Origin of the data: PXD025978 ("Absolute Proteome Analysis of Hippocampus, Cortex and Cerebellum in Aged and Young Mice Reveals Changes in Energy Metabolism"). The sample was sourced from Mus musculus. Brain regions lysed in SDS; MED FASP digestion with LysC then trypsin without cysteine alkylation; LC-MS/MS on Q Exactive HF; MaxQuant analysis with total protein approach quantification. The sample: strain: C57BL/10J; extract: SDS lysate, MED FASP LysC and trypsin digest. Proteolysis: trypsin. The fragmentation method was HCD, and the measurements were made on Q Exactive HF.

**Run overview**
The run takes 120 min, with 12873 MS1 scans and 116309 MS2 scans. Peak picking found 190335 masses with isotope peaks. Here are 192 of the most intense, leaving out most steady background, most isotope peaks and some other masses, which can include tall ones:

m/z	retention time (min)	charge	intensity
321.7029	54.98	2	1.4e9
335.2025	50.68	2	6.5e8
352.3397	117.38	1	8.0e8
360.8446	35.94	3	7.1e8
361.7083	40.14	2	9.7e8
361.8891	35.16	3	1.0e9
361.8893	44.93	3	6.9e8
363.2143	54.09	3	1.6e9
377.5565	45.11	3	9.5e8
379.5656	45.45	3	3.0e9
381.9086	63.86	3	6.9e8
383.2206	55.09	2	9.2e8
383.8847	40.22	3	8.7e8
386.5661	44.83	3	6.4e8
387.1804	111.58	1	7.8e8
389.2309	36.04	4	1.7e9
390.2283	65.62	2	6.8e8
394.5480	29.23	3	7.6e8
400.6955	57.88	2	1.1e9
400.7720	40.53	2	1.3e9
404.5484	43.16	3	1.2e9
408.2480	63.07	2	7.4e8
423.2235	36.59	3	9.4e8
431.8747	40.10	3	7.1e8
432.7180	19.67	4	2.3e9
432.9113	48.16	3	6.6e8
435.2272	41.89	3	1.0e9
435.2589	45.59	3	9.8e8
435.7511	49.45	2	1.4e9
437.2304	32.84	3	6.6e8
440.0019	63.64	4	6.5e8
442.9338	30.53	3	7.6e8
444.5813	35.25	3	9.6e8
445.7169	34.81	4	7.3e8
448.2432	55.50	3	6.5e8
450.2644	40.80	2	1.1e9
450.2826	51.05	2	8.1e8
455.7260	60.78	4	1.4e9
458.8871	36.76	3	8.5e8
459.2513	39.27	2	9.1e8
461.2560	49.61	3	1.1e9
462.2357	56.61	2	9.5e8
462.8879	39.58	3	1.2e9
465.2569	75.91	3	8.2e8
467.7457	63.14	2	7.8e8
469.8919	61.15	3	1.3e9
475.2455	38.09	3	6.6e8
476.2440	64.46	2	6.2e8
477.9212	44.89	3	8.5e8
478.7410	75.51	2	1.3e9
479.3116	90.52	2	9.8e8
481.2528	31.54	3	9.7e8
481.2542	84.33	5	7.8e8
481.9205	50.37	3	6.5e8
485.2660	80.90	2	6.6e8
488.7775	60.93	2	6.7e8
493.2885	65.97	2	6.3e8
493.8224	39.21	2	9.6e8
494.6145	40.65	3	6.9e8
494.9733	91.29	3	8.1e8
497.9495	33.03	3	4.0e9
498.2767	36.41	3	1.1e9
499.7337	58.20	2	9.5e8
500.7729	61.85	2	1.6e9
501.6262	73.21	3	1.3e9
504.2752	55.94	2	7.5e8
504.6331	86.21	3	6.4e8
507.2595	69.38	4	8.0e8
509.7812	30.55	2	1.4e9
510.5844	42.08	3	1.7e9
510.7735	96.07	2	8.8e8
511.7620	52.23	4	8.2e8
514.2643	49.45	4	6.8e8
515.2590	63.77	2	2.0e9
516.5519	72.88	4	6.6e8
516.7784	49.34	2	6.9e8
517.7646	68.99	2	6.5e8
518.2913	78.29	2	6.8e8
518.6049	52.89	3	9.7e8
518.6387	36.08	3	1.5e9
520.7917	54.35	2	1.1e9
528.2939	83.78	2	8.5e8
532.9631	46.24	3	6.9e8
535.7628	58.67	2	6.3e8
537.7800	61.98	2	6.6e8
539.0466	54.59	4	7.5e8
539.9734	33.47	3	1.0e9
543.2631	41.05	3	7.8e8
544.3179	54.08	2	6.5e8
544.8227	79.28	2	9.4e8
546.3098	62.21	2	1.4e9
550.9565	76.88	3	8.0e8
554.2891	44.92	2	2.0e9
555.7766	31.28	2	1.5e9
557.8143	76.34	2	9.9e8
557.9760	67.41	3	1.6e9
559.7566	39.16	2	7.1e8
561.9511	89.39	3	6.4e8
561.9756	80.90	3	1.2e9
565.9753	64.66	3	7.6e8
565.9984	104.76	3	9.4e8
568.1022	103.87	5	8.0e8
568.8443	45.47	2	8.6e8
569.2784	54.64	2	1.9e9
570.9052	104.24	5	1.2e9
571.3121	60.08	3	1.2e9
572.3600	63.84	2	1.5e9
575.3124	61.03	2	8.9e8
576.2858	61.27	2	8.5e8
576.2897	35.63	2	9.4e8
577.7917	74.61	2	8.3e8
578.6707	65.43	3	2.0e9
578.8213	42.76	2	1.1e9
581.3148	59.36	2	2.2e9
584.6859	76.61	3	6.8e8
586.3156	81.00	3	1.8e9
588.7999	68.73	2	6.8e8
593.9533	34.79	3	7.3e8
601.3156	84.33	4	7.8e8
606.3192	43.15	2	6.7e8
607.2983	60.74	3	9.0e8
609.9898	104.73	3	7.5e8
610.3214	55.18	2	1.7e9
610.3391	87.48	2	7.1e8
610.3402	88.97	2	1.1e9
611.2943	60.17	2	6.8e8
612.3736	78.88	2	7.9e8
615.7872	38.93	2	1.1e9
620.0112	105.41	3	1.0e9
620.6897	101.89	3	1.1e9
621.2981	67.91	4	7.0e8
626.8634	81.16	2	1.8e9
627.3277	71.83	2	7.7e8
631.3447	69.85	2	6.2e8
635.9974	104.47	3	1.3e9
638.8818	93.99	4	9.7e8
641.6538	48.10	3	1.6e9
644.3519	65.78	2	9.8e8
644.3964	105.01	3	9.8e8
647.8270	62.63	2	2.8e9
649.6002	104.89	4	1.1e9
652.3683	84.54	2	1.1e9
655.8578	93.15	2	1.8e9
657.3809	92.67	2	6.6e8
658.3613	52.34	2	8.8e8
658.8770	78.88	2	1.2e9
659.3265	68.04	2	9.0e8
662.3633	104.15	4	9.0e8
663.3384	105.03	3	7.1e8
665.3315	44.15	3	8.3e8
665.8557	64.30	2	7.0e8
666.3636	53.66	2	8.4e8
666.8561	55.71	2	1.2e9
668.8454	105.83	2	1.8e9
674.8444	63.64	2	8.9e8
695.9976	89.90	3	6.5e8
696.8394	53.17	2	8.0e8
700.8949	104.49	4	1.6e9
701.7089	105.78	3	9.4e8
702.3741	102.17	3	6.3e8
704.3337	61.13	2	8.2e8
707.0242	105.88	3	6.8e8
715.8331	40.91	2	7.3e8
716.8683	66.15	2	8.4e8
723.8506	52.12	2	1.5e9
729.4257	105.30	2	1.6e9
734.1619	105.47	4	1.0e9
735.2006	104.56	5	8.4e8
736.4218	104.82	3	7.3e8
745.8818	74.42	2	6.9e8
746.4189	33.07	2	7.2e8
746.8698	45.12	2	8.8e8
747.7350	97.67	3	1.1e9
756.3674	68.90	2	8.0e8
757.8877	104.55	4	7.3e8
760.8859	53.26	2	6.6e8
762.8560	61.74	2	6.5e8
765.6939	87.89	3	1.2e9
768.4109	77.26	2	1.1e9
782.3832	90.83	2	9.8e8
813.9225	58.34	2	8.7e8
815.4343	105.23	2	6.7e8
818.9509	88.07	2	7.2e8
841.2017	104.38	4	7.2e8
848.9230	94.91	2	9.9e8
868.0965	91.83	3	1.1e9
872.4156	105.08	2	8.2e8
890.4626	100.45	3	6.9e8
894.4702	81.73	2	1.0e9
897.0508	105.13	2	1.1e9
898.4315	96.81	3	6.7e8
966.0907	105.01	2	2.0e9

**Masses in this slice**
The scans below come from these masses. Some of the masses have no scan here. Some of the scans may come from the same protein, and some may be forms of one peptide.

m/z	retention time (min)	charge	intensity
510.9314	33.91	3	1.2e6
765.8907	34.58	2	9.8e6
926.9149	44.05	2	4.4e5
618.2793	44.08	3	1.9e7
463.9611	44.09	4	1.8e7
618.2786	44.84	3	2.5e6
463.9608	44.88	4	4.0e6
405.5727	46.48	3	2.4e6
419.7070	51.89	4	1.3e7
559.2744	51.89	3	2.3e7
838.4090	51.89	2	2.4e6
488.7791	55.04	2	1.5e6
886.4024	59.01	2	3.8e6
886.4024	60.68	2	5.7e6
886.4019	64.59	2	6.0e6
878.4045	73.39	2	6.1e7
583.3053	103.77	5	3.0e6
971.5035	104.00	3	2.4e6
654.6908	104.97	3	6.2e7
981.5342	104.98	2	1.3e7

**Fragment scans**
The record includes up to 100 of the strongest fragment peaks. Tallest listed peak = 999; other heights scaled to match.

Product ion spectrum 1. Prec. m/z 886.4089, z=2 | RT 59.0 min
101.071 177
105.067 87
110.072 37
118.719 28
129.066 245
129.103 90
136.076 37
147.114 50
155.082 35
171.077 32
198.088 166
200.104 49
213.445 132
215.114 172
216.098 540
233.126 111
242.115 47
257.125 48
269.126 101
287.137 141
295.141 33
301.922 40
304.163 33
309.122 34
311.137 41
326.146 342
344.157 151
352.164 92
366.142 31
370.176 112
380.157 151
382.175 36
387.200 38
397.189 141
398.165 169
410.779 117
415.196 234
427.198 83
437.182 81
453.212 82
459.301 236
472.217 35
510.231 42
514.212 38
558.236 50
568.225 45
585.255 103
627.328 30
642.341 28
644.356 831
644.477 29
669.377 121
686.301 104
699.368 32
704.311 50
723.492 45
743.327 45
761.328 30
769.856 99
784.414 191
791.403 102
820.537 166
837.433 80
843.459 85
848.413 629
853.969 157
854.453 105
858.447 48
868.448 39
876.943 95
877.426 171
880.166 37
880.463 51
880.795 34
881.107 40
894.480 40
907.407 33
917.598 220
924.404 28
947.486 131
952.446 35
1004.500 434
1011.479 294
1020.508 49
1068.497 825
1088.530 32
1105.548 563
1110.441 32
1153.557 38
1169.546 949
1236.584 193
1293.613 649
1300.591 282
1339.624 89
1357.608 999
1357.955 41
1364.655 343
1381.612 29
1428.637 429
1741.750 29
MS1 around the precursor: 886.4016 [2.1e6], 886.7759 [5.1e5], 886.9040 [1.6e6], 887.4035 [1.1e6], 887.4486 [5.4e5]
What each peak is:
- y5, 644.356
- y7, 848.413
- y8, 1011.479
- y9, 1068.497
- y10, 1169.546
- y11, 1300.591
- y12, 1357.608
- y13, 1428.637
- b2, 129.066
- b3, 216.098
- b4, 344.157
- b5, 415.196
- b6, 472.217
- b8, 704.311
- b9, 761.328
- b14, 1381.612
- y5-17, 627.328
- y7-64, 784.414
- y8-64, 947.486
- y9-64, 1004.500
- y10-64, 1105.548
- y11-64, 1236.584
- y12-64, 1293.613
- y13-64, 1364.655
- y14-18^2, 769.856
- b3-18, 198.088
- b4-18, 326.146
- b5-18, 397.189
- b5-17, 398.165
- b8-18, 686.301
- b12-18, 1110.441
- a2, 101.071
- a5, 387.200
- int(QA), 200.104
- int(QAG), 257.125
- int(ASQ-18), 269.126
- int(ASQ), 287.137
- imm(Y), 136.076
Proposed peptides:
- GASQAGMTGYGM(ox)PRQIM (prob. 90%)
Another precursor seems to contribute: IVRGDQPGASGDNDDDEPPPLPRLK, charge 3, m/z 886.78; its peaks: y1 147.114, y6 723.492, b9 894.480, y8 917.598, b12 1153.557

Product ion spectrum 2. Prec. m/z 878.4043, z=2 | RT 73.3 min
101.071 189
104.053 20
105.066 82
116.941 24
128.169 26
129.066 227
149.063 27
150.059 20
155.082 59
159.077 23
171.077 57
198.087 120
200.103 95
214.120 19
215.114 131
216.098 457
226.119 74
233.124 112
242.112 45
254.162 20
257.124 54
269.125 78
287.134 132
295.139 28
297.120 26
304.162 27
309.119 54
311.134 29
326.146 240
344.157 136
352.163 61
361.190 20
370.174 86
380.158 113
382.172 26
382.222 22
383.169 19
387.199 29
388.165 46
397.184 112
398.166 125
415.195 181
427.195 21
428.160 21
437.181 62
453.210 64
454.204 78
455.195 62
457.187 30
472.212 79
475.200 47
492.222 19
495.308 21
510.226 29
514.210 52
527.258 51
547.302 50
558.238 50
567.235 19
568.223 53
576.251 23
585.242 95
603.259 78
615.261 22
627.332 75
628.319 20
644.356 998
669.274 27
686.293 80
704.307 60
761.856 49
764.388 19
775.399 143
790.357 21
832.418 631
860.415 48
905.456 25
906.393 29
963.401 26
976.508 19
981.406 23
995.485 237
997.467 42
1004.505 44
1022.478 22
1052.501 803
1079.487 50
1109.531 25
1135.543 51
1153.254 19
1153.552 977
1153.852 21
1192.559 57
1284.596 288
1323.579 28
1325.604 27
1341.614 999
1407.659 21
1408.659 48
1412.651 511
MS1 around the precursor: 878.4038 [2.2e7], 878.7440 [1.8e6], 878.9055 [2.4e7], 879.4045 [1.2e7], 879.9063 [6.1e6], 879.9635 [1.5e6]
Relative to scan 1, the neutral mass is about 16.01 Da lighter. Shared peaks include scan 1's b2, b3, b4, b5, b6, b8 and y5. Moved by the same mass: that scan's y7 to 832.418, y8 to 995.485, y9 to 1052.501, y10 to 1153.552, y11 to 1284.596.
What each peak is:
- y1, 150.059
- y4, 547.302
- y5, 644.356
- y6, 775.399
- y7, 832.418
- y8, 995.485
- y9, 1052.501
- y10, 1153.552
- y11, 1284.596
- y12, 1341.614
- y13, 1412.651
- b2, 129.066
- b3, 216.098
- b4, 344.157
- b5, 415.195
- b6, 472.212
- b7, 603.259
- b8, 704.307
- b11, 981.406
- y5-17, 627.332
- y10-18, 1135.543
- y14-18^2, 761.856
- b3-18, 198.087
- b4-18, 326.146
- b5-18, 397.184
- b5-17, 398.166
- b6-18, 454.204
- b6-17, 455.195
- b7-18, 585.242
- b8-18, 686.293
- b11-18, 963.401
- a2, 101.071
- a5, 387.199
- int(AS), 159.077
- int(QA), 200.103
- int(PR), 254.162
- int(QAG), 257.124
- int(ASQ-18), 269.125
- int(ASQ), 287.134
- int(PRQ), 382.222
- int(QAGM), 388.165
- int(PRQI), 495.308
- imm(M), 104.053
Proposed peptides:
- GASQAGMTGYGMPRQIM (prob. 99%)

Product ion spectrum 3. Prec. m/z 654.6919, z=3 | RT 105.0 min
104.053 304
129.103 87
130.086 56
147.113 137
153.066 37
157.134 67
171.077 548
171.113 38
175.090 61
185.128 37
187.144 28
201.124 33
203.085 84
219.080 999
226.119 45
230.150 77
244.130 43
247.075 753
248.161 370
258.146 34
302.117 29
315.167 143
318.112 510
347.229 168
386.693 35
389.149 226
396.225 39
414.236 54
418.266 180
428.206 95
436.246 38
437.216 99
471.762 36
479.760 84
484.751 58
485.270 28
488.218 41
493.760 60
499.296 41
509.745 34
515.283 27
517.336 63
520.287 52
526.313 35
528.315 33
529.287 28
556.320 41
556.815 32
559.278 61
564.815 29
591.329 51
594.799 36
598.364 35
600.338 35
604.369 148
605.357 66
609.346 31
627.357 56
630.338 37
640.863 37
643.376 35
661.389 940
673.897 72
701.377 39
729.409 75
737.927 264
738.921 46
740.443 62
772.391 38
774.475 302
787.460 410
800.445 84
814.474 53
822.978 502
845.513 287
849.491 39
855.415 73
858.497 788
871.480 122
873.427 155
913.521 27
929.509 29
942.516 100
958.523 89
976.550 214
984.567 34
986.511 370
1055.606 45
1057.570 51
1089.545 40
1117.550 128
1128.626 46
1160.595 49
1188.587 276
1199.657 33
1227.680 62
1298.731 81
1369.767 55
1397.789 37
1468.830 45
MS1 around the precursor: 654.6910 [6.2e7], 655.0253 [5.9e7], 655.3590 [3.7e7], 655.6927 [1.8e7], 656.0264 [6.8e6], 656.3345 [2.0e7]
What each peak is:
- y1, 147.113
- y2, 248.161
- y3, 347.229
- y4, 418.266
- y5, 517.336
- y6, 604.369
- y7, 661.389
- y8, 774.475
- y9, 845.513
- y10, 976.550
- y13^2, 673.897
- y14^2, 737.927
- y15^2, 787.460
- y16^2, 822.978
- y17^2, 858.497
- b2, 247.075
- b3, 318.112
- b4, 389.149
- b5, 488.218
- b7^2, 386.693
- b8, 873.427
- b8^2, 437.216
- b9, 986.511
- b9^2, 493.760
- b10, 1117.550
- b10^2, 559.278
- b11, 1188.587
- b11^2, 594.799
- y1-18, 129.103
- y1-17, 130.086
- y2-18, 230.150
- y4-17^2, 201.124
- y7-18, 643.376
- y14-17^2, 729.409
- y17-18^2, 849.491
- b8-18, 855.415
- b9-18^2, 484.751
- a2, 219.080
- a11, 1160.595
- int(AL-28), 157.134
- int(AV), 171.113
- int(MA-28), 175.090
- int(AL), 185.128
- int(MA), 203.085
- int(GSV-18), 226.119
- int(GSV), 244.130
- int(LGS), 258.146
- int(GSVA), 315.167
- int(QRTL), 499.296
- imm(M), 104.053
Proposed peptides:
- DMAAVQRTLMALGSVAVTK (prob. 99%)

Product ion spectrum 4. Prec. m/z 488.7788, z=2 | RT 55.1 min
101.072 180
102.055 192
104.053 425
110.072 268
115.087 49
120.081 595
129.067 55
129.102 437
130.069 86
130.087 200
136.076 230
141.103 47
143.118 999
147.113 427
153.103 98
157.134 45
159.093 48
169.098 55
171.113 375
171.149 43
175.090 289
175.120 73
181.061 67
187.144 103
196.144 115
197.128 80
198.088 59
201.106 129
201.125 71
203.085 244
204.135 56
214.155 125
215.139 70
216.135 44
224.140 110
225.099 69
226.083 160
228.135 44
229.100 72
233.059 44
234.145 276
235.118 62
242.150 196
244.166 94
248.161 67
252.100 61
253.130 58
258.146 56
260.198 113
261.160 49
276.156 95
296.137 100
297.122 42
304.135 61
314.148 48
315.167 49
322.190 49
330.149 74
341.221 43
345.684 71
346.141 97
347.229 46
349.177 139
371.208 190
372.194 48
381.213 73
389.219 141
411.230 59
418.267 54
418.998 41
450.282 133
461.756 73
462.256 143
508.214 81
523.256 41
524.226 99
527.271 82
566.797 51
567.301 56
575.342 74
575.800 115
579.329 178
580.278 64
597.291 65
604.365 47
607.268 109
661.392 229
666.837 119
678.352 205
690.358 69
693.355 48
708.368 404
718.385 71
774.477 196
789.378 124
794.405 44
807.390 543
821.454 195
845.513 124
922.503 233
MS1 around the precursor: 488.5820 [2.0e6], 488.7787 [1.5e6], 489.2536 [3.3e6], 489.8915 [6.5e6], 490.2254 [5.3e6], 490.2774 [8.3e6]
Against scan 3, this peptide measures about 985.51 Da lighter. Recurring here: scan 3's y1, y2, y3, y4, y6, y7, y8 and y9.
What each peak is:
- y1, 147.113
- y2, 248.161
- y3, 347.229
- y4, 418.267
- y6, 604.365
- y7, 661.392
- y8, 774.477
- y9, 845.513
- b2, 203.085
- y1-18, 129.102
- y1-17, 130.087
- y7-18^2, 322.190
- a2, 175.090
- imm(M), 104.053
Proposed peptides:
- MALGSVAVTK (prob. 99%)

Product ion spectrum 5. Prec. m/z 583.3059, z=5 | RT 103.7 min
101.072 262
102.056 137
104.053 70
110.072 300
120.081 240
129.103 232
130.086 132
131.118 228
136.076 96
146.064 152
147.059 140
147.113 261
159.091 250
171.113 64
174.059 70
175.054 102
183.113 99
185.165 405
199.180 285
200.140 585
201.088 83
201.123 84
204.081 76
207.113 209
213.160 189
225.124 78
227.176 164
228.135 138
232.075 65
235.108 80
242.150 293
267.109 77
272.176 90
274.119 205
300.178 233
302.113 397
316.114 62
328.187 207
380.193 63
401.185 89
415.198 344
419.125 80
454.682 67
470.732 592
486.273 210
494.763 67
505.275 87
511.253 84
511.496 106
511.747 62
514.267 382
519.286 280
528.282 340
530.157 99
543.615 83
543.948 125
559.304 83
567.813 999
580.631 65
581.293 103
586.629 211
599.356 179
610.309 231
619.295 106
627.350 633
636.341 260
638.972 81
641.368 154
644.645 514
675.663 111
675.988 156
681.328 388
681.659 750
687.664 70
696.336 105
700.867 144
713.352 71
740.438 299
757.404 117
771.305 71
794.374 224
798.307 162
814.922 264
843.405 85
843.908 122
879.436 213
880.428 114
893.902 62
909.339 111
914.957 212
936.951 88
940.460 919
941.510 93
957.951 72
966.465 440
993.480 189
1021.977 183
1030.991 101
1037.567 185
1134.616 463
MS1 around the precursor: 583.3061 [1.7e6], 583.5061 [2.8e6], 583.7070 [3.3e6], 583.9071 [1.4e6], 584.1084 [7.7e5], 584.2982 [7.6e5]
What each peak is:
- y1, 147.113
- y4, 559.304
- y9, 1037.567
- y9^2, 519.286
- y10, 1134.616
- y10^2, 567.813
- y11^2, 636.341
- y12^2, 700.867
- y13^2, 757.404
- y13^3, 505.275
- y14^2, 814.922
- y14^3, 543.615
- y15^2, 879.436
- y15^3, 586.629
- y16^2, 914.957
- y16^3, 610.309
- y17^2, 966.465
- y17^3, 644.645
- b2, 213.160
- b3, 328.187
- b4, 514.267
- b5, 627.350
- b6, 740.438
- y1-18, 129.103
- y1-17, 130.086
- y17-17^2, 957.951
- y18-17^2, 1021.977
- a2, 185.165
- a4, 486.273
- a5, 599.356
- int(CA-28), 147.059
- int(CA), 175.054
- int(II-28), 199.180
- int(AE), 201.088
- int(QC-28), 204.081
- int(II), 227.176
- int(QC), 232.075
- int(LQ), 242.150
- int(EH), 267.109
- int(DW-28), 274.119
- int(DW), 302.113
- int(AED), 316.114
- int(IEH), 380.193
- int(VDW), 401.185
- int(DWI), 415.198
- int(CAED), 419.125
- int(DWII), 528.282
- imm(Q), 101.072
- imm(E), 102.056
- imm(H), 110.072
- imm(F), 120.081
- imm(W), 159.091
- y14^3 iso1, 543.948
Proposed peptides:
- LVDWIILQCAEDIEHPPPGRAHFQK (prob. 99%)

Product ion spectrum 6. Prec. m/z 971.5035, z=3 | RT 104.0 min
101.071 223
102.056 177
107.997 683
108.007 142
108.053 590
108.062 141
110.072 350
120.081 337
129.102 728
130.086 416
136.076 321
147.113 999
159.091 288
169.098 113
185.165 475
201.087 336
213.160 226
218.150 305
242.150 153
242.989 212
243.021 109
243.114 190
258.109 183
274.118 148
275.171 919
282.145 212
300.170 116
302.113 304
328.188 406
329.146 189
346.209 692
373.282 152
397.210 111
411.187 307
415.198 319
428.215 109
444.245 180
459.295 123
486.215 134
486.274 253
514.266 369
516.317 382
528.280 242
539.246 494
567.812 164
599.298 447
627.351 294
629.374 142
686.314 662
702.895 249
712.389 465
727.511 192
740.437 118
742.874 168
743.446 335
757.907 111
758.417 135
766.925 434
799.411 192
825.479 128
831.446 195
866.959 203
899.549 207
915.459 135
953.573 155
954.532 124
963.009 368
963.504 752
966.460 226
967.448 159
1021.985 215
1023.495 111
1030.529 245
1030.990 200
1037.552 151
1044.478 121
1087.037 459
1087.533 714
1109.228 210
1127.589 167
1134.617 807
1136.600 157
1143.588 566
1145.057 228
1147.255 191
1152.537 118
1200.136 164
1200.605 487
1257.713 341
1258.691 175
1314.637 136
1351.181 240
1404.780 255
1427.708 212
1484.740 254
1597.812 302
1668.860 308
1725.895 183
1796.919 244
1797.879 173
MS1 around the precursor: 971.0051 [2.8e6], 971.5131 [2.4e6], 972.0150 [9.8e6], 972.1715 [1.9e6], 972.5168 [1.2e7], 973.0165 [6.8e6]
Same neutral mass as scan 5, in a different charge state and at about the same time. Recurring here: scan 5's b3, b4, b5, b6, y1, y10, y10^2 and y17^2.
What each peak is:
- y1, 147.113
- y2, 275.171
- y10, 1134.617
- y10^2, 567.812
- y17^2, 966.460
- y19^2, 1087.037
- y20^2, 1143.588
- b2, 213.160
- b3, 328.188
- b4, 514.266
- b5, 627.351
- b6, 740.437
- y1-18, 129.102
- y1-17, 130.086
- y18-17^2, 1021.985
- a2, 185.165
- a4, 486.274
- int(DWI), 415.198
- int(DWII), 528.280
- imm(Q), 101.071
- imm(E), 102.056
- imm(H), 110.072
- imm(F), 120.081
- imm(W), 159.091
- y19^2 iso1, 1087.533
Proposed peptides:
- LVDWIILQCAEDIEHPPPGRAHFQK (prob. 90%)

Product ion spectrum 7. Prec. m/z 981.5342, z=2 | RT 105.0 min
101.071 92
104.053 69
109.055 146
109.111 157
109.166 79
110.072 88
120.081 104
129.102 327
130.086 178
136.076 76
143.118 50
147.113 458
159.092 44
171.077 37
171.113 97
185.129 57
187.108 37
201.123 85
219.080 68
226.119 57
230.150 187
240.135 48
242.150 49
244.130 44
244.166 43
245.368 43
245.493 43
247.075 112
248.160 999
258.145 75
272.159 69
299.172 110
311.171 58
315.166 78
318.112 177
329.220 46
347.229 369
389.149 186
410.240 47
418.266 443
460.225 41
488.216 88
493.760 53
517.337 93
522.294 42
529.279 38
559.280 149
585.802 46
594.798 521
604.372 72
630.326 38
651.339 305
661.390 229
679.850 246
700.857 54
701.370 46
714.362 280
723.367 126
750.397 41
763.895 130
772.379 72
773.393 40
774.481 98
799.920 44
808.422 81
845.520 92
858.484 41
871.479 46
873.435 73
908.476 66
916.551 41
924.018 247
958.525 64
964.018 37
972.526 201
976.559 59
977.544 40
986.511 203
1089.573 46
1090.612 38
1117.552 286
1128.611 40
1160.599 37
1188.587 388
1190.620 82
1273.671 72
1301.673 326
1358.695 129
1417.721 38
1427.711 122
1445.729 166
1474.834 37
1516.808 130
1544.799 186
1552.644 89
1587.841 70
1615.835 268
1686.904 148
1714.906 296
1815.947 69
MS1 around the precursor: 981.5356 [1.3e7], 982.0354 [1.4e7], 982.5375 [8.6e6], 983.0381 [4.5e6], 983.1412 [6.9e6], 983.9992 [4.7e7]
Same neutral mass as scan 3, at another charge and at about the same time. Recurring here: that scan's y3, y4, y5, y6, y7, y8, y9 and y10.
What each peak is:
- y1, 147.113
- y2, 248.160
- y3, 347.229
- y4, 418.266
- y5, 517.337
- y6, 604.372
- y7, 661.390
- y8, 774.481
- y9, 845.520
- y10, 976.559
- y14, 1474.834
- y18^2, 924.018
- b2, 247.075
- b3, 318.112
- b4, 389.149
- b5, 488.216
- b7, 772.379
- b8, 873.435
- b9, 986.511
- b9^2, 493.760
- b10, 1117.552
- b10^2, 559.280
- b11, 1188.587
- b11^2, 594.798
- b12, 1301.673
- b12^2, 651.339
- b13, 1358.695
- b13^2, 679.850
- b14, 1445.729
- b14^2, 723.367
- b15, 1544.799
- b16, 1615.835
- b16^2, 808.422
- b17, 1714.906
- b18, 1815.947
- b18^2, 908.476
- y1-18, 129.102
- y1-17, 130.086
- y2-18, 230.150
- y3-18, 329.220
- b14-18, 1427.711
- b14-18^2, 714.362
- b15-18^2, 763.895
- a2, 219.080
- a5, 460.225
- a11, 1160.599
- a12, 1273.671
- a15, 1516.808
- a16, 1587.841
- a17, 1686.904
- p-18^2, 972.526
- int(AV-28), 143.118
- int(AV), 171.113
- int(AL), 185.129
- int(SV), 187.108
- int(VT), 201.123
- int(GSV-18), 226.119
- int(LGS-18), 240.135
- int(AAV), 242.150
- int(GSV), 244.130
- int(LGS), 258.145
- int(AVT), 272.159
- int(AVQ), 299.172
- int(GSVA), 315.166
- imm(Q), 101.071
- imm(M), 104.053
Proposed peptides:
- DMAAVQRTLMALGSVAVTK (prob. 99%)

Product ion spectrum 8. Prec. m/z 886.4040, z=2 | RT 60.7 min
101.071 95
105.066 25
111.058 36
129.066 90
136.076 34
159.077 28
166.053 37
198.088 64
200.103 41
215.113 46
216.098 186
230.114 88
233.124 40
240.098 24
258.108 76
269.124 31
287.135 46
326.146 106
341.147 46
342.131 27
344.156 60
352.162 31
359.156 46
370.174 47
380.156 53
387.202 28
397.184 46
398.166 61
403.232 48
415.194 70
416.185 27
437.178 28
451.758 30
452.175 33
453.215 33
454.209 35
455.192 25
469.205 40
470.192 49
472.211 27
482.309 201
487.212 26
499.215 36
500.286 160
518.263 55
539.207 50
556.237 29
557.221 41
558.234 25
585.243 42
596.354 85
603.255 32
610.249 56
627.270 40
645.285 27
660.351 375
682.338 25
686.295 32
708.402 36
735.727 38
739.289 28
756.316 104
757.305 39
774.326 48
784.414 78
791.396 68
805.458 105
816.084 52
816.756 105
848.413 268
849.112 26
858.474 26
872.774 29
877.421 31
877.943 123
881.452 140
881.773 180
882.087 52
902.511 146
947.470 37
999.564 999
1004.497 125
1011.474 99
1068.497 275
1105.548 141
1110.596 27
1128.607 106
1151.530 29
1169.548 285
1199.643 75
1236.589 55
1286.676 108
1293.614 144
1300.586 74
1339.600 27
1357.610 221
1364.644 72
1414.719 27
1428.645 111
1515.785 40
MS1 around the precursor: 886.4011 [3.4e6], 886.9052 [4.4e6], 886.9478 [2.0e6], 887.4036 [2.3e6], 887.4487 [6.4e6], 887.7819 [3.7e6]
Same precursor as scan 1, but 2 min later. A modification may sit on another residue here, which would move the fragments between the two sites. Recurring here: that scan's b6, y7, y8, y9, y10, y11, y12 and y13.
What each peak is:
- y1, 166.053
- y5, 660.351
- y6, 791.396
- y7, 848.413
- y8, 1011.474
- y9, 1068.497
- y10, 1169.548
- y11, 1300.586
- y12, 1357.610
- y13, 1428.645
- b2, 129.066
- b3, 216.098
- b4, 344.156
- b5, 415.194
- b6, 472.211
- b7, 603.255
- y5-64, 596.354
- y7-64, 784.414
- y9-64, 1004.497
- y10-64, 1105.548
- y10-18, 1151.530
- y11-64, 1236.589
- y12-64, 1293.614
- y12-18, 1339.600
- y13-64, 1364.644
- b3-18, 198.088
- b4-18, 326.146
- b5-18, 397.184
- b5-17, 398.166
- b6-18, 454.209
- b6-17, 455.192
- b7-18, 585.243
- b8-18, 686.295
- a2, 101.071
- a5, 387.202
- int(ASQ-18), 269.124
- int(ASQ), 287.135
- imm(Y), 136.076
Proposed peptides:
- GASQAGMTGYGMPRQIM(ox) (prob. 99%)
Another precursor seems to contribute: QETQSAEPPPPEPPRI, charge 2, m/z 886.95; its peaks: b2 258.108, b3 359.156, y4 482.309, b4 487.212, b6 645.285, y6 708.402, b7 774.326, y7 805.458, y8 902.511, y9 999.564, y10 1128.607, y11 1199.643, y12 1286.676, y14 1515.785

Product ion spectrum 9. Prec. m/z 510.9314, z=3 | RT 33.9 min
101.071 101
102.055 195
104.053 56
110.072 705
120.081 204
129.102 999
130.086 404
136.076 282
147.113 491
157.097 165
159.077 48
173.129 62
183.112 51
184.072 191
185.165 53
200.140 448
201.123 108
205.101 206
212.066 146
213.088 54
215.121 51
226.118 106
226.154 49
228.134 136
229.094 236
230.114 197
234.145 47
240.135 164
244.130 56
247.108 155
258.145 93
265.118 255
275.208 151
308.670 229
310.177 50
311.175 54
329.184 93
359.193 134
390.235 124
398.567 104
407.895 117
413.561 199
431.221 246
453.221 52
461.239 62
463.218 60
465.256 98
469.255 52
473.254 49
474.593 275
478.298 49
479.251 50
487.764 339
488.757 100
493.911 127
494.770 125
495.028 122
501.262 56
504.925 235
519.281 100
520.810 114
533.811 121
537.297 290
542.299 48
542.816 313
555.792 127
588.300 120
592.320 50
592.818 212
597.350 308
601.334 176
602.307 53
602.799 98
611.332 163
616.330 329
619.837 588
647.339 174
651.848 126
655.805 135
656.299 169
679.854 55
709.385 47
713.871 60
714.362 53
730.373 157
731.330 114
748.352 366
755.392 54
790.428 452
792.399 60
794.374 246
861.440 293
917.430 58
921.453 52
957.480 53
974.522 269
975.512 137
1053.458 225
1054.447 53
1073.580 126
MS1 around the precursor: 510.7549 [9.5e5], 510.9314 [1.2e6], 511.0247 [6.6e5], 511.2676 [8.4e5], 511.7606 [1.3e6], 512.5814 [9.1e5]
What each peak is:
- y1, 147.113
- y6, 748.352
- y7, 861.440
- y7^2, 431.221
- y8, 974.522
- y8^2, 487.764
- y9, 1073.580
- y9^2, 537.297
- y10^2, 601.334
- y11^2, 651.848
- b2, 229.094
- y1-18, 129.102
- y1-17, 130.086
- y2-17, 244.130
- y6-17, 731.330
- y8-17, 957.480
- y8-17^2, 479.251
- y10-17^2, 592.818
- b2-17, 212.066
- p-18^3, 504.925
- int(TQV), 329.184
- imm(Q), 101.071
Proposed peptides:
- NNTQVLINCRNNK (prob. 99%)

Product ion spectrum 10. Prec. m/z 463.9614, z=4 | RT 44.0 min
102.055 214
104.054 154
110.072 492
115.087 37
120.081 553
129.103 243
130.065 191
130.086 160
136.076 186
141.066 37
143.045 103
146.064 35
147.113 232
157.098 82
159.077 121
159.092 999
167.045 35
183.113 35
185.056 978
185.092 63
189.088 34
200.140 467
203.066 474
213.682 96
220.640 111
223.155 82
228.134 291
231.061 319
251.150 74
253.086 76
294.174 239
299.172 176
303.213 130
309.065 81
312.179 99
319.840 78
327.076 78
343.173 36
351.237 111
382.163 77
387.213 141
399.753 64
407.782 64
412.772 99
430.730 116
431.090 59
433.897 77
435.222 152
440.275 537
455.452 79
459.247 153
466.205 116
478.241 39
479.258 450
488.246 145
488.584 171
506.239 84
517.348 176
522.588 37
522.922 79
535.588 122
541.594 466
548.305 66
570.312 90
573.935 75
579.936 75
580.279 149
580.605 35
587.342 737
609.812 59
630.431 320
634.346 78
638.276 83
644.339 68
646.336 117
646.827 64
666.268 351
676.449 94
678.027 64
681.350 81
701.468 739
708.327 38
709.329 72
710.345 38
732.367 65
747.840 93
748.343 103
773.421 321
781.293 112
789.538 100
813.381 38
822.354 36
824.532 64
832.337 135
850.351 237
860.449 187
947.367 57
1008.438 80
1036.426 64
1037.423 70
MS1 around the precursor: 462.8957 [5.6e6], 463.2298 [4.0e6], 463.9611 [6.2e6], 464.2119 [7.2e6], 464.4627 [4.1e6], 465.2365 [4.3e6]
What each peak is:
- y1, 147.113
- y2, 303.213
- y3, 440.275
- y3^2, 220.640
- y4, 587.342
- y4^2, 294.174
- y5, 773.421
- y5^2, 387.213
- y6, 860.449
- y6^2, 430.730
- y7^2, 479.258
- y7^3, 319.840
- y10^3, 433.897
- y11^3, 488.246
- y12^3, 522.588
- y13^3, 541.594
- y14^3, 579.936
- b2, 231.061
- y1-18, 129.103
- y1-17, 130.086
- y4-17, 570.312
- a2, 203.066
- int(PS-28), 157.098
- int(PS), 185.092
- int(RGE), 343.173
- int(YRGE), 506.239
- imm(E), 102.055
- imm(H), 110.072
- imm(F), 120.081
- imm(Y), 136.076
- imm(W), 159.092
- y11^3 iso1, 488.584
Proposed peptides:
- DDGCYRGEPSWFHRK (prob. 99%)
Another precursor seems to contribute: NLAITLRK, charge 2, m/z 464.80; its peaks: b2 228.134, b3 299.172, y4 517.348, y5 630.431, y6 701.468

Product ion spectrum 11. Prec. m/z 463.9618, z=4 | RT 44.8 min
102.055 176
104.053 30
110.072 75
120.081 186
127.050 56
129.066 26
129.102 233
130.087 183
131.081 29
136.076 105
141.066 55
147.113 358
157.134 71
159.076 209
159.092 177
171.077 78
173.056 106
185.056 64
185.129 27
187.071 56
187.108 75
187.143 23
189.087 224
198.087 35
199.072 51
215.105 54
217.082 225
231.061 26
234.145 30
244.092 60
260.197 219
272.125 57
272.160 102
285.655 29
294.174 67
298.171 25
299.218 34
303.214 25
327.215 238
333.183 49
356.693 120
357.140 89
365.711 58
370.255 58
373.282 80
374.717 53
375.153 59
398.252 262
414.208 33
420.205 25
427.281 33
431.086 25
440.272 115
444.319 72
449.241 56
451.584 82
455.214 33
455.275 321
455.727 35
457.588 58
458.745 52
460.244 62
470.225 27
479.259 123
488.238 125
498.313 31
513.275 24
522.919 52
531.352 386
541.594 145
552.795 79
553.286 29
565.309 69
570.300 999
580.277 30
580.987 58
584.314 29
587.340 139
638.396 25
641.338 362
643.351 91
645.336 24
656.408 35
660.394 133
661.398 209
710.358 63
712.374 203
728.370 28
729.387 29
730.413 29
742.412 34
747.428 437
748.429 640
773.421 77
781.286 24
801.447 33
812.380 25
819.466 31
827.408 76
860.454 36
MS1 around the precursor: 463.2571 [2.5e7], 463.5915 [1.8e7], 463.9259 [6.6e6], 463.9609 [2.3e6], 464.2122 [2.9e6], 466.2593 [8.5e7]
Same precursor as scan 10. The peaks in common include scan 10's y2, y3, y4, y4^2, y5, y6, y7^2 and y13^3.
What each peak is:
- y1, 147.113
- y2, 303.214
- y3, 440.272
- y4, 587.340
- y4^2, 294.174
- y5, 773.421
- y6, 860.454
- y7^2, 479.259
- y13^3, 541.594
- b2, 231.061
- y1-18, 129.102
- y1-17, 130.087
- y10-18^2, 641.338
- imm(E), 102.055
- imm(H), 110.072
- imm(F), 120.081
- imm(Y), 136.076
- imm(W), 159.092
Proposed peptides:
- DDGCYRGEPSWFHRK (prob. 99%)
Another precursor seems to contribute: RAVAGDASESALLK, charge 3, m/z 463.26; its peaks: y2 260.197, b3 327.215, y3 373.282, b4 398.252, y4 444.319, b5 455.275, y5 531.352, b6 570.300, y6 660.394, b8 728.370, y7 747.428

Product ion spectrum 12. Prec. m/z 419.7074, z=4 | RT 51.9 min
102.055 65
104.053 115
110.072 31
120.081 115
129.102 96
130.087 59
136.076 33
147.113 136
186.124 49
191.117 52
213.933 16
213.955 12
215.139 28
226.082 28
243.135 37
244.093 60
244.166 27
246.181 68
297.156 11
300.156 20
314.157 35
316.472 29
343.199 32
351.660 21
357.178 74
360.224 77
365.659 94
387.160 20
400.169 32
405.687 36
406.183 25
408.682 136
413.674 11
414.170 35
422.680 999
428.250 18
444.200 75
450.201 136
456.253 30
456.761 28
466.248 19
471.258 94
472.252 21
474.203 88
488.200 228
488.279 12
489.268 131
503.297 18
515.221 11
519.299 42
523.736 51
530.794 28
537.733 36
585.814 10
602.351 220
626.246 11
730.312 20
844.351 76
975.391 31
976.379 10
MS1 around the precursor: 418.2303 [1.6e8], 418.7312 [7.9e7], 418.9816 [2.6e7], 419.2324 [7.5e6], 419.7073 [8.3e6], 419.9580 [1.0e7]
What each peak is:
- y1, 147.113
- y2, 246.181
- y3, 360.224
- y4, 489.268
- y5, 602.351
- b5^2, 314.157
- b6, 730.312
- b6^2, 365.659
- b7, 844.351
- b7^2, 422.680
- b8, 975.391
- b8^2, 488.200
- b9^2, 537.733
- y1-18, 129.102
- y1-17, 130.087
- y3-17, 343.199
- y4-18, 471.258
- b7-18^2, 413.674
- b7-17^2, 414.170
- a2, 191.117
- int(LE-28), 215.139
- int(EN-18), 226.082
- int(LE), 243.135
- int(EN), 244.093
- int(LEN), 357.178
- imm(E), 102.055
- imm(M), 104.053
- imm(H), 110.072
- imm(F), 120.081
Proposed peptides:
- AFDRHCNMVLENVK (prob. 99%)

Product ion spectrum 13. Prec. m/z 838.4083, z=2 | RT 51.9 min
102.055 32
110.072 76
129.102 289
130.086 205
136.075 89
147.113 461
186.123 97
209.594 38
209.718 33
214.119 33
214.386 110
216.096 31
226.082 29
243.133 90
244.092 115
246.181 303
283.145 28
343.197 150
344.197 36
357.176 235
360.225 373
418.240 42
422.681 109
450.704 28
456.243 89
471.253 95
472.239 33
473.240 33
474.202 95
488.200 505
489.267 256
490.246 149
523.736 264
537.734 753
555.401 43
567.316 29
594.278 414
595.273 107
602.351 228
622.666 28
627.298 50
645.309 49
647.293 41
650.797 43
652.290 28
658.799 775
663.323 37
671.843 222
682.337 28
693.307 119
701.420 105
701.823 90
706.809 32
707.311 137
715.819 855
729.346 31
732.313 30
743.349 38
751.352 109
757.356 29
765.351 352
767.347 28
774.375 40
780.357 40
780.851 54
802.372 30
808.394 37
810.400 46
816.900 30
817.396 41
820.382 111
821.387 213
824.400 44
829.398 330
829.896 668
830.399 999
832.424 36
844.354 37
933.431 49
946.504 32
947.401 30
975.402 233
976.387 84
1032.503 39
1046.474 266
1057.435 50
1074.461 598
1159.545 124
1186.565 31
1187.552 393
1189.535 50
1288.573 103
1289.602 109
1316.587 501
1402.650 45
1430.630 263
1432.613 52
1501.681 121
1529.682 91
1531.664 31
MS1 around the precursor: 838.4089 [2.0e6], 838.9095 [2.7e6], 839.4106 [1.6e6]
The same neutral mass as scan 12, at another charge and at about the same time. Recurring here: that scan's b8, b8^2, b9^2, y1, y2, y3, y4 and y5.
What each peak is:
- y1, 147.113
- y2, 246.181
- y3, 360.225
- y4, 489.267
- y5, 602.351
- y6, 701.420
- y8, 946.504
- y10, 1186.565
- y11^2, 671.843
- b4, 490.246
- b5, 627.298
- b7, 844.354
- b7^2, 422.681
- b8, 975.402
- b8^2, 488.200
- b9, 1074.461
- b9^2, 537.734
- b10, 1187.552
- b10^2, 594.278
- b11, 1316.587
- b11^2, 658.799
- b12, 1430.630
- b12^2, 715.819
- b13^2, 765.351
- y1-18, 129.102
- y1-17, 130.086
- y3-17, 343.197
- y4-18, 471.253
- y11-17^2, 663.323
- b9-17, 1057.435
- b12-18^2, 706.809
- b12-17^2, 707.311
- a8, 947.401
- a9, 1046.474
- a10, 1159.545
- p-18^2, 829.398
- p-17^2, 829.896
- int(NV-28), 186.123
- int(NV), 214.119
- int(EN-28), 216.096
- int(EN-18), 226.082
- int(LE), 243.133
- int(EN), 244.092
- int(LEN), 357.176
- int(VLEN), 456.243
- int(MVLE), 473.240
- imm(E), 102.055
- imm(H), 110.072
- p-17^2 iso1, 830.399
Proposed peptides:
- AFDRHCNMVLENVK (prob. 99%)

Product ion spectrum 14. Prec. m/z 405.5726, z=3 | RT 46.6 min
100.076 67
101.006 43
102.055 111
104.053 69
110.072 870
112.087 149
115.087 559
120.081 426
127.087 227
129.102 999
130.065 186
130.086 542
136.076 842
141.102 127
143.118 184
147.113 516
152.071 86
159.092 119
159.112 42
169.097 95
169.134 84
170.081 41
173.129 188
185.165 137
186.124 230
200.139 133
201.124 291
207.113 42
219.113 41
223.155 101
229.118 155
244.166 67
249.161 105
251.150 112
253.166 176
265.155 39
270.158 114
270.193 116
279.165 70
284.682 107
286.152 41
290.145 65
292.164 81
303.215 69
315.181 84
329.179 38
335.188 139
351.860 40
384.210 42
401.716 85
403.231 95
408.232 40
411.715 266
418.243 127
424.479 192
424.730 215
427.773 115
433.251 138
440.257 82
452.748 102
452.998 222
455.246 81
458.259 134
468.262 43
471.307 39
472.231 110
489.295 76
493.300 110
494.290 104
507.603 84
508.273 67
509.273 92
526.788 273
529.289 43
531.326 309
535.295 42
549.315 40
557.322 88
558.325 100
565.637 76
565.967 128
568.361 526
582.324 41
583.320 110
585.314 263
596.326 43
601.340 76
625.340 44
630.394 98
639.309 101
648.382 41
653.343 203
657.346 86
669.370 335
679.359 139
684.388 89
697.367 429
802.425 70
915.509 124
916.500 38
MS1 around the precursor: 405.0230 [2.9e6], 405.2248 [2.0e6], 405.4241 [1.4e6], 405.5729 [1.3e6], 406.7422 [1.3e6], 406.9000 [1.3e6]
What each peak is:
- y1, 147.113
- y2, 303.215
- y3, 418.243
- y4, 531.326
- y5, 630.394
- b2, 286.152
- b3, 472.231
- b4, 585.314
- b5, 684.388
- y1-18, 129.102
- y1-17, 130.086
- a1, 102.055
- a4, 557.322
- imm(R-17), 112.087
- imm(W), 159.092
Proposed peptides:
- ERWLVIDRK (prob. 95%)

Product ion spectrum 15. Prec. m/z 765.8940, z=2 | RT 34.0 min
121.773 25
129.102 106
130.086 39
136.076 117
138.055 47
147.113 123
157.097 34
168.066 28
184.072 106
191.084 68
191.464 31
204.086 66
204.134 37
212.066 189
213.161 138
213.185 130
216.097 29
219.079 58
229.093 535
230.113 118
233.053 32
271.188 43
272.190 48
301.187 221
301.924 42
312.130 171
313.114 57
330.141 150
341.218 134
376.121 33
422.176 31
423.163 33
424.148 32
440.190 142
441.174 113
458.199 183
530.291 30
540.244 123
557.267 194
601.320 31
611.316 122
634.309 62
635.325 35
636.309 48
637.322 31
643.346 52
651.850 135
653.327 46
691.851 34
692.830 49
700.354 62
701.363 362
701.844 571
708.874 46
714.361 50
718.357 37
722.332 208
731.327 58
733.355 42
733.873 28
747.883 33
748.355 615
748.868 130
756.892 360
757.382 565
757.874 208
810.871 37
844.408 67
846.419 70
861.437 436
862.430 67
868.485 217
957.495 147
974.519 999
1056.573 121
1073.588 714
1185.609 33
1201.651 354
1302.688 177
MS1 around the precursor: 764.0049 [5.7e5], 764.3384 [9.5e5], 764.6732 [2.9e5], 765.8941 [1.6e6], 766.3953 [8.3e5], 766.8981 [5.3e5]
Same neutral mass as scan 9, in a different charge state and at about the same time. Shared peaks include scan 9's b2, y1, y6, y7, y8, y9 and y11^2.
What each peak is:
- y1, 147.113
- y5, 634.309
- y6, 748.355
- y7, 861.437
- y8, 974.519
- y9, 1073.588
- y10, 1201.651
- y11, 1302.688
- y11^2, 651.850
- y12^2, 708.874
- b2, 229.093
- b3, 330.141
- b4, 458.199
- b5, 557.267
- y1-18, 129.102
- y1-17, 130.086
- y6-17, 731.327
- y7-17, 844.408
- y8-17, 957.495
- y12-17^2, 700.354
- b2-17, 212.066
- b3-18, 312.130
- b3-17, 313.114
- b4-18, 440.190
- b4-17, 441.174
- b5-17, 540.244
- b6-17, 653.327
- p-18^2, 756.892
- p-17^2, 757.382
- int(VL), 213.161
- int(NT), 216.097
- int(TQ), 230.113
- int(QVL), 341.218
Proposed peptides:
- NNTQVLINCRNNK (prob. 99%)

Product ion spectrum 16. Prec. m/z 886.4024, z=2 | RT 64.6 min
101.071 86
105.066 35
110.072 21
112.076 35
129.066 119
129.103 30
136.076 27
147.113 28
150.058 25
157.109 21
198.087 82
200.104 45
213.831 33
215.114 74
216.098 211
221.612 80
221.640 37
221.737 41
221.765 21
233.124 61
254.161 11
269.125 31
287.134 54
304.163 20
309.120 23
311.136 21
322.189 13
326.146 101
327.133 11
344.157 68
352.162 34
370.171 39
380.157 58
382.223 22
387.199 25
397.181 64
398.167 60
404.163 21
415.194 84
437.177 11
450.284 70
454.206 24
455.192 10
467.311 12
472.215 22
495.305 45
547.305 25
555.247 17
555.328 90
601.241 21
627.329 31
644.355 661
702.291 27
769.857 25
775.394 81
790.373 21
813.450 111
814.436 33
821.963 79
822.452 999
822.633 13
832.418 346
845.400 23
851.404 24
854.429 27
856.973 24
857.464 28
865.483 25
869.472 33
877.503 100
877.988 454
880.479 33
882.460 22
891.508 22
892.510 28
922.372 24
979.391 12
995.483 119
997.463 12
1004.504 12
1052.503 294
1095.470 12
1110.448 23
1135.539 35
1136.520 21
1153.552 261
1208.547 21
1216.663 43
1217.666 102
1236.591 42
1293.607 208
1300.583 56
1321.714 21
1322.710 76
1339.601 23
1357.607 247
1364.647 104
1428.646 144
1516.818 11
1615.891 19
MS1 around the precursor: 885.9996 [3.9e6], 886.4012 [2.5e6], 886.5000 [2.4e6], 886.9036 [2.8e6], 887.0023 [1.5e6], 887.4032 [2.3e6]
The same precursor as scan 8, but 4 min later. A modification may sit on another residue here, which would move the fragments between the two sites. Shared peaks include that scan's b2, b3, b4, b5, b6, y11, y12 and y13.
What each peak is:
- y1, 150.058
- y4, 547.305
- y5, 644.355
- y6, 775.394
- y7, 832.418
- y8, 995.483
- y9, 1052.503
- y10, 1153.552
- y11, 1300.583
- y12, 1357.607
- y13, 1428.646
- b2, 129.066
- b3, 216.098
- b4, 344.157
- b5, 415.194
- b6, 472.215
- y5-17, 627.329
- y10-18, 1135.539
- y10-17, 1136.520
- y11-64, 1236.591
- y12-64, 1293.607
- y12-18, 1339.601
- y13-64, 1364.647
- y14-18^2, 769.857
- b3-18, 198.087
- b4-18, 326.146
- b4-17, 327.133
- b5-18, 397.181
- b5-17, 398.167
- b6-18, 454.206
- b6-17, 455.192
- b7-18, 601.241
- b8-18, 702.291
- b10-18, 922.372
- b11-18, 979.391
- a2, 101.071
- a5, 387.199
- int(QA), 200.104
- int(PR), 254.161
- int(ASQ-18), 269.125
- int(ASQ), 287.134
- int(PRQ), 382.223
- int(QAGM(ox)), 404.163
- int(PRQI), 495.305
- imm(Y), 136.076
Proposed peptides:
- GASQAGM(ox)TGYGMPRQIM (prob. 99%)
Another precursor seems to contribute: RVVAEPVELAQEFRK, charge 2, m/z 886.00; its peaks: y1 147.113, y3 450.284, b5 555.328, y7 891.508, y10 1216.663, b12 1321.714

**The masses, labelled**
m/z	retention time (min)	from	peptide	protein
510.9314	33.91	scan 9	NNTQVLINCRNNK	Snrpd2
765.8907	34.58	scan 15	NNTQVLINCRNNK	Snrpd2
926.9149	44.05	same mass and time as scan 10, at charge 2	DDGCYRGEPSWFHRK	Tagln3
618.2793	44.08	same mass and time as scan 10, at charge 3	DDGCYRGEPSWFHRK	Tagln3
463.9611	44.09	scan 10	DDGCYRGEPSWFHRK	Tagln3
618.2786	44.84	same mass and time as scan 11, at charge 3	DDGCYRGEPSWFHRK	Tagln3
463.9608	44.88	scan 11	DDGCYRGEPSWFHRK	Tagln3
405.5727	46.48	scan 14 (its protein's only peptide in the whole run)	ERWLVIDRK	Fads1 (rests on one peptide)
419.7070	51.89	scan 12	AFDRHCNMVLENVK	Snrpd2
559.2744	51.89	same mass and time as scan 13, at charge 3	AFDRHCNMVLENVK	Snrpd2
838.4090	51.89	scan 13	AFDRHCNMVLENVK	Snrpd2
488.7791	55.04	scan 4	MALGSVAVTK	Tagln3
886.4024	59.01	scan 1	GASQAGMTGYGM(ox)PRQIM	Tagln3
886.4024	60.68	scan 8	GASQAGMTGYGMPRQIM(ox)	Tagln3
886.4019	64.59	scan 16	GASQAGM(ox)TGYGMPRQIM	Tagln3
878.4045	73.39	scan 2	GASQAGMTGYGMPRQIM	Tagln3
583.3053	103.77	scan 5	LVDWIILQCAEDIEHPPPGRAHFQK	Tagln3
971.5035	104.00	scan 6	LVDWIILQCAEDIEHPPPGRAHFQK	Tagln3
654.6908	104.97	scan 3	DMAAVQRTLMALGSVAVTK	Tagln3
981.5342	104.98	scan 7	DMAAVQRTLMALGSVAVTK	Tagln3

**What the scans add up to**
- Scans 1, 2, 3, 4, 5, 6, 7, 8, 10, 11 and 16: 5 peptides of Transgelin-3 (Tagln3, Q9R1Q8). These scans cover residues 30-54, 121-154 and 183-199 of its 199 residues.
- Scans 9, 12, 13 and 15: 2 peptides of Small nuclear ribonucleoprotein Sm D2 (Snrpd2, P62317). These scans cover residues 38-50 and 58-71 of its 118 residues.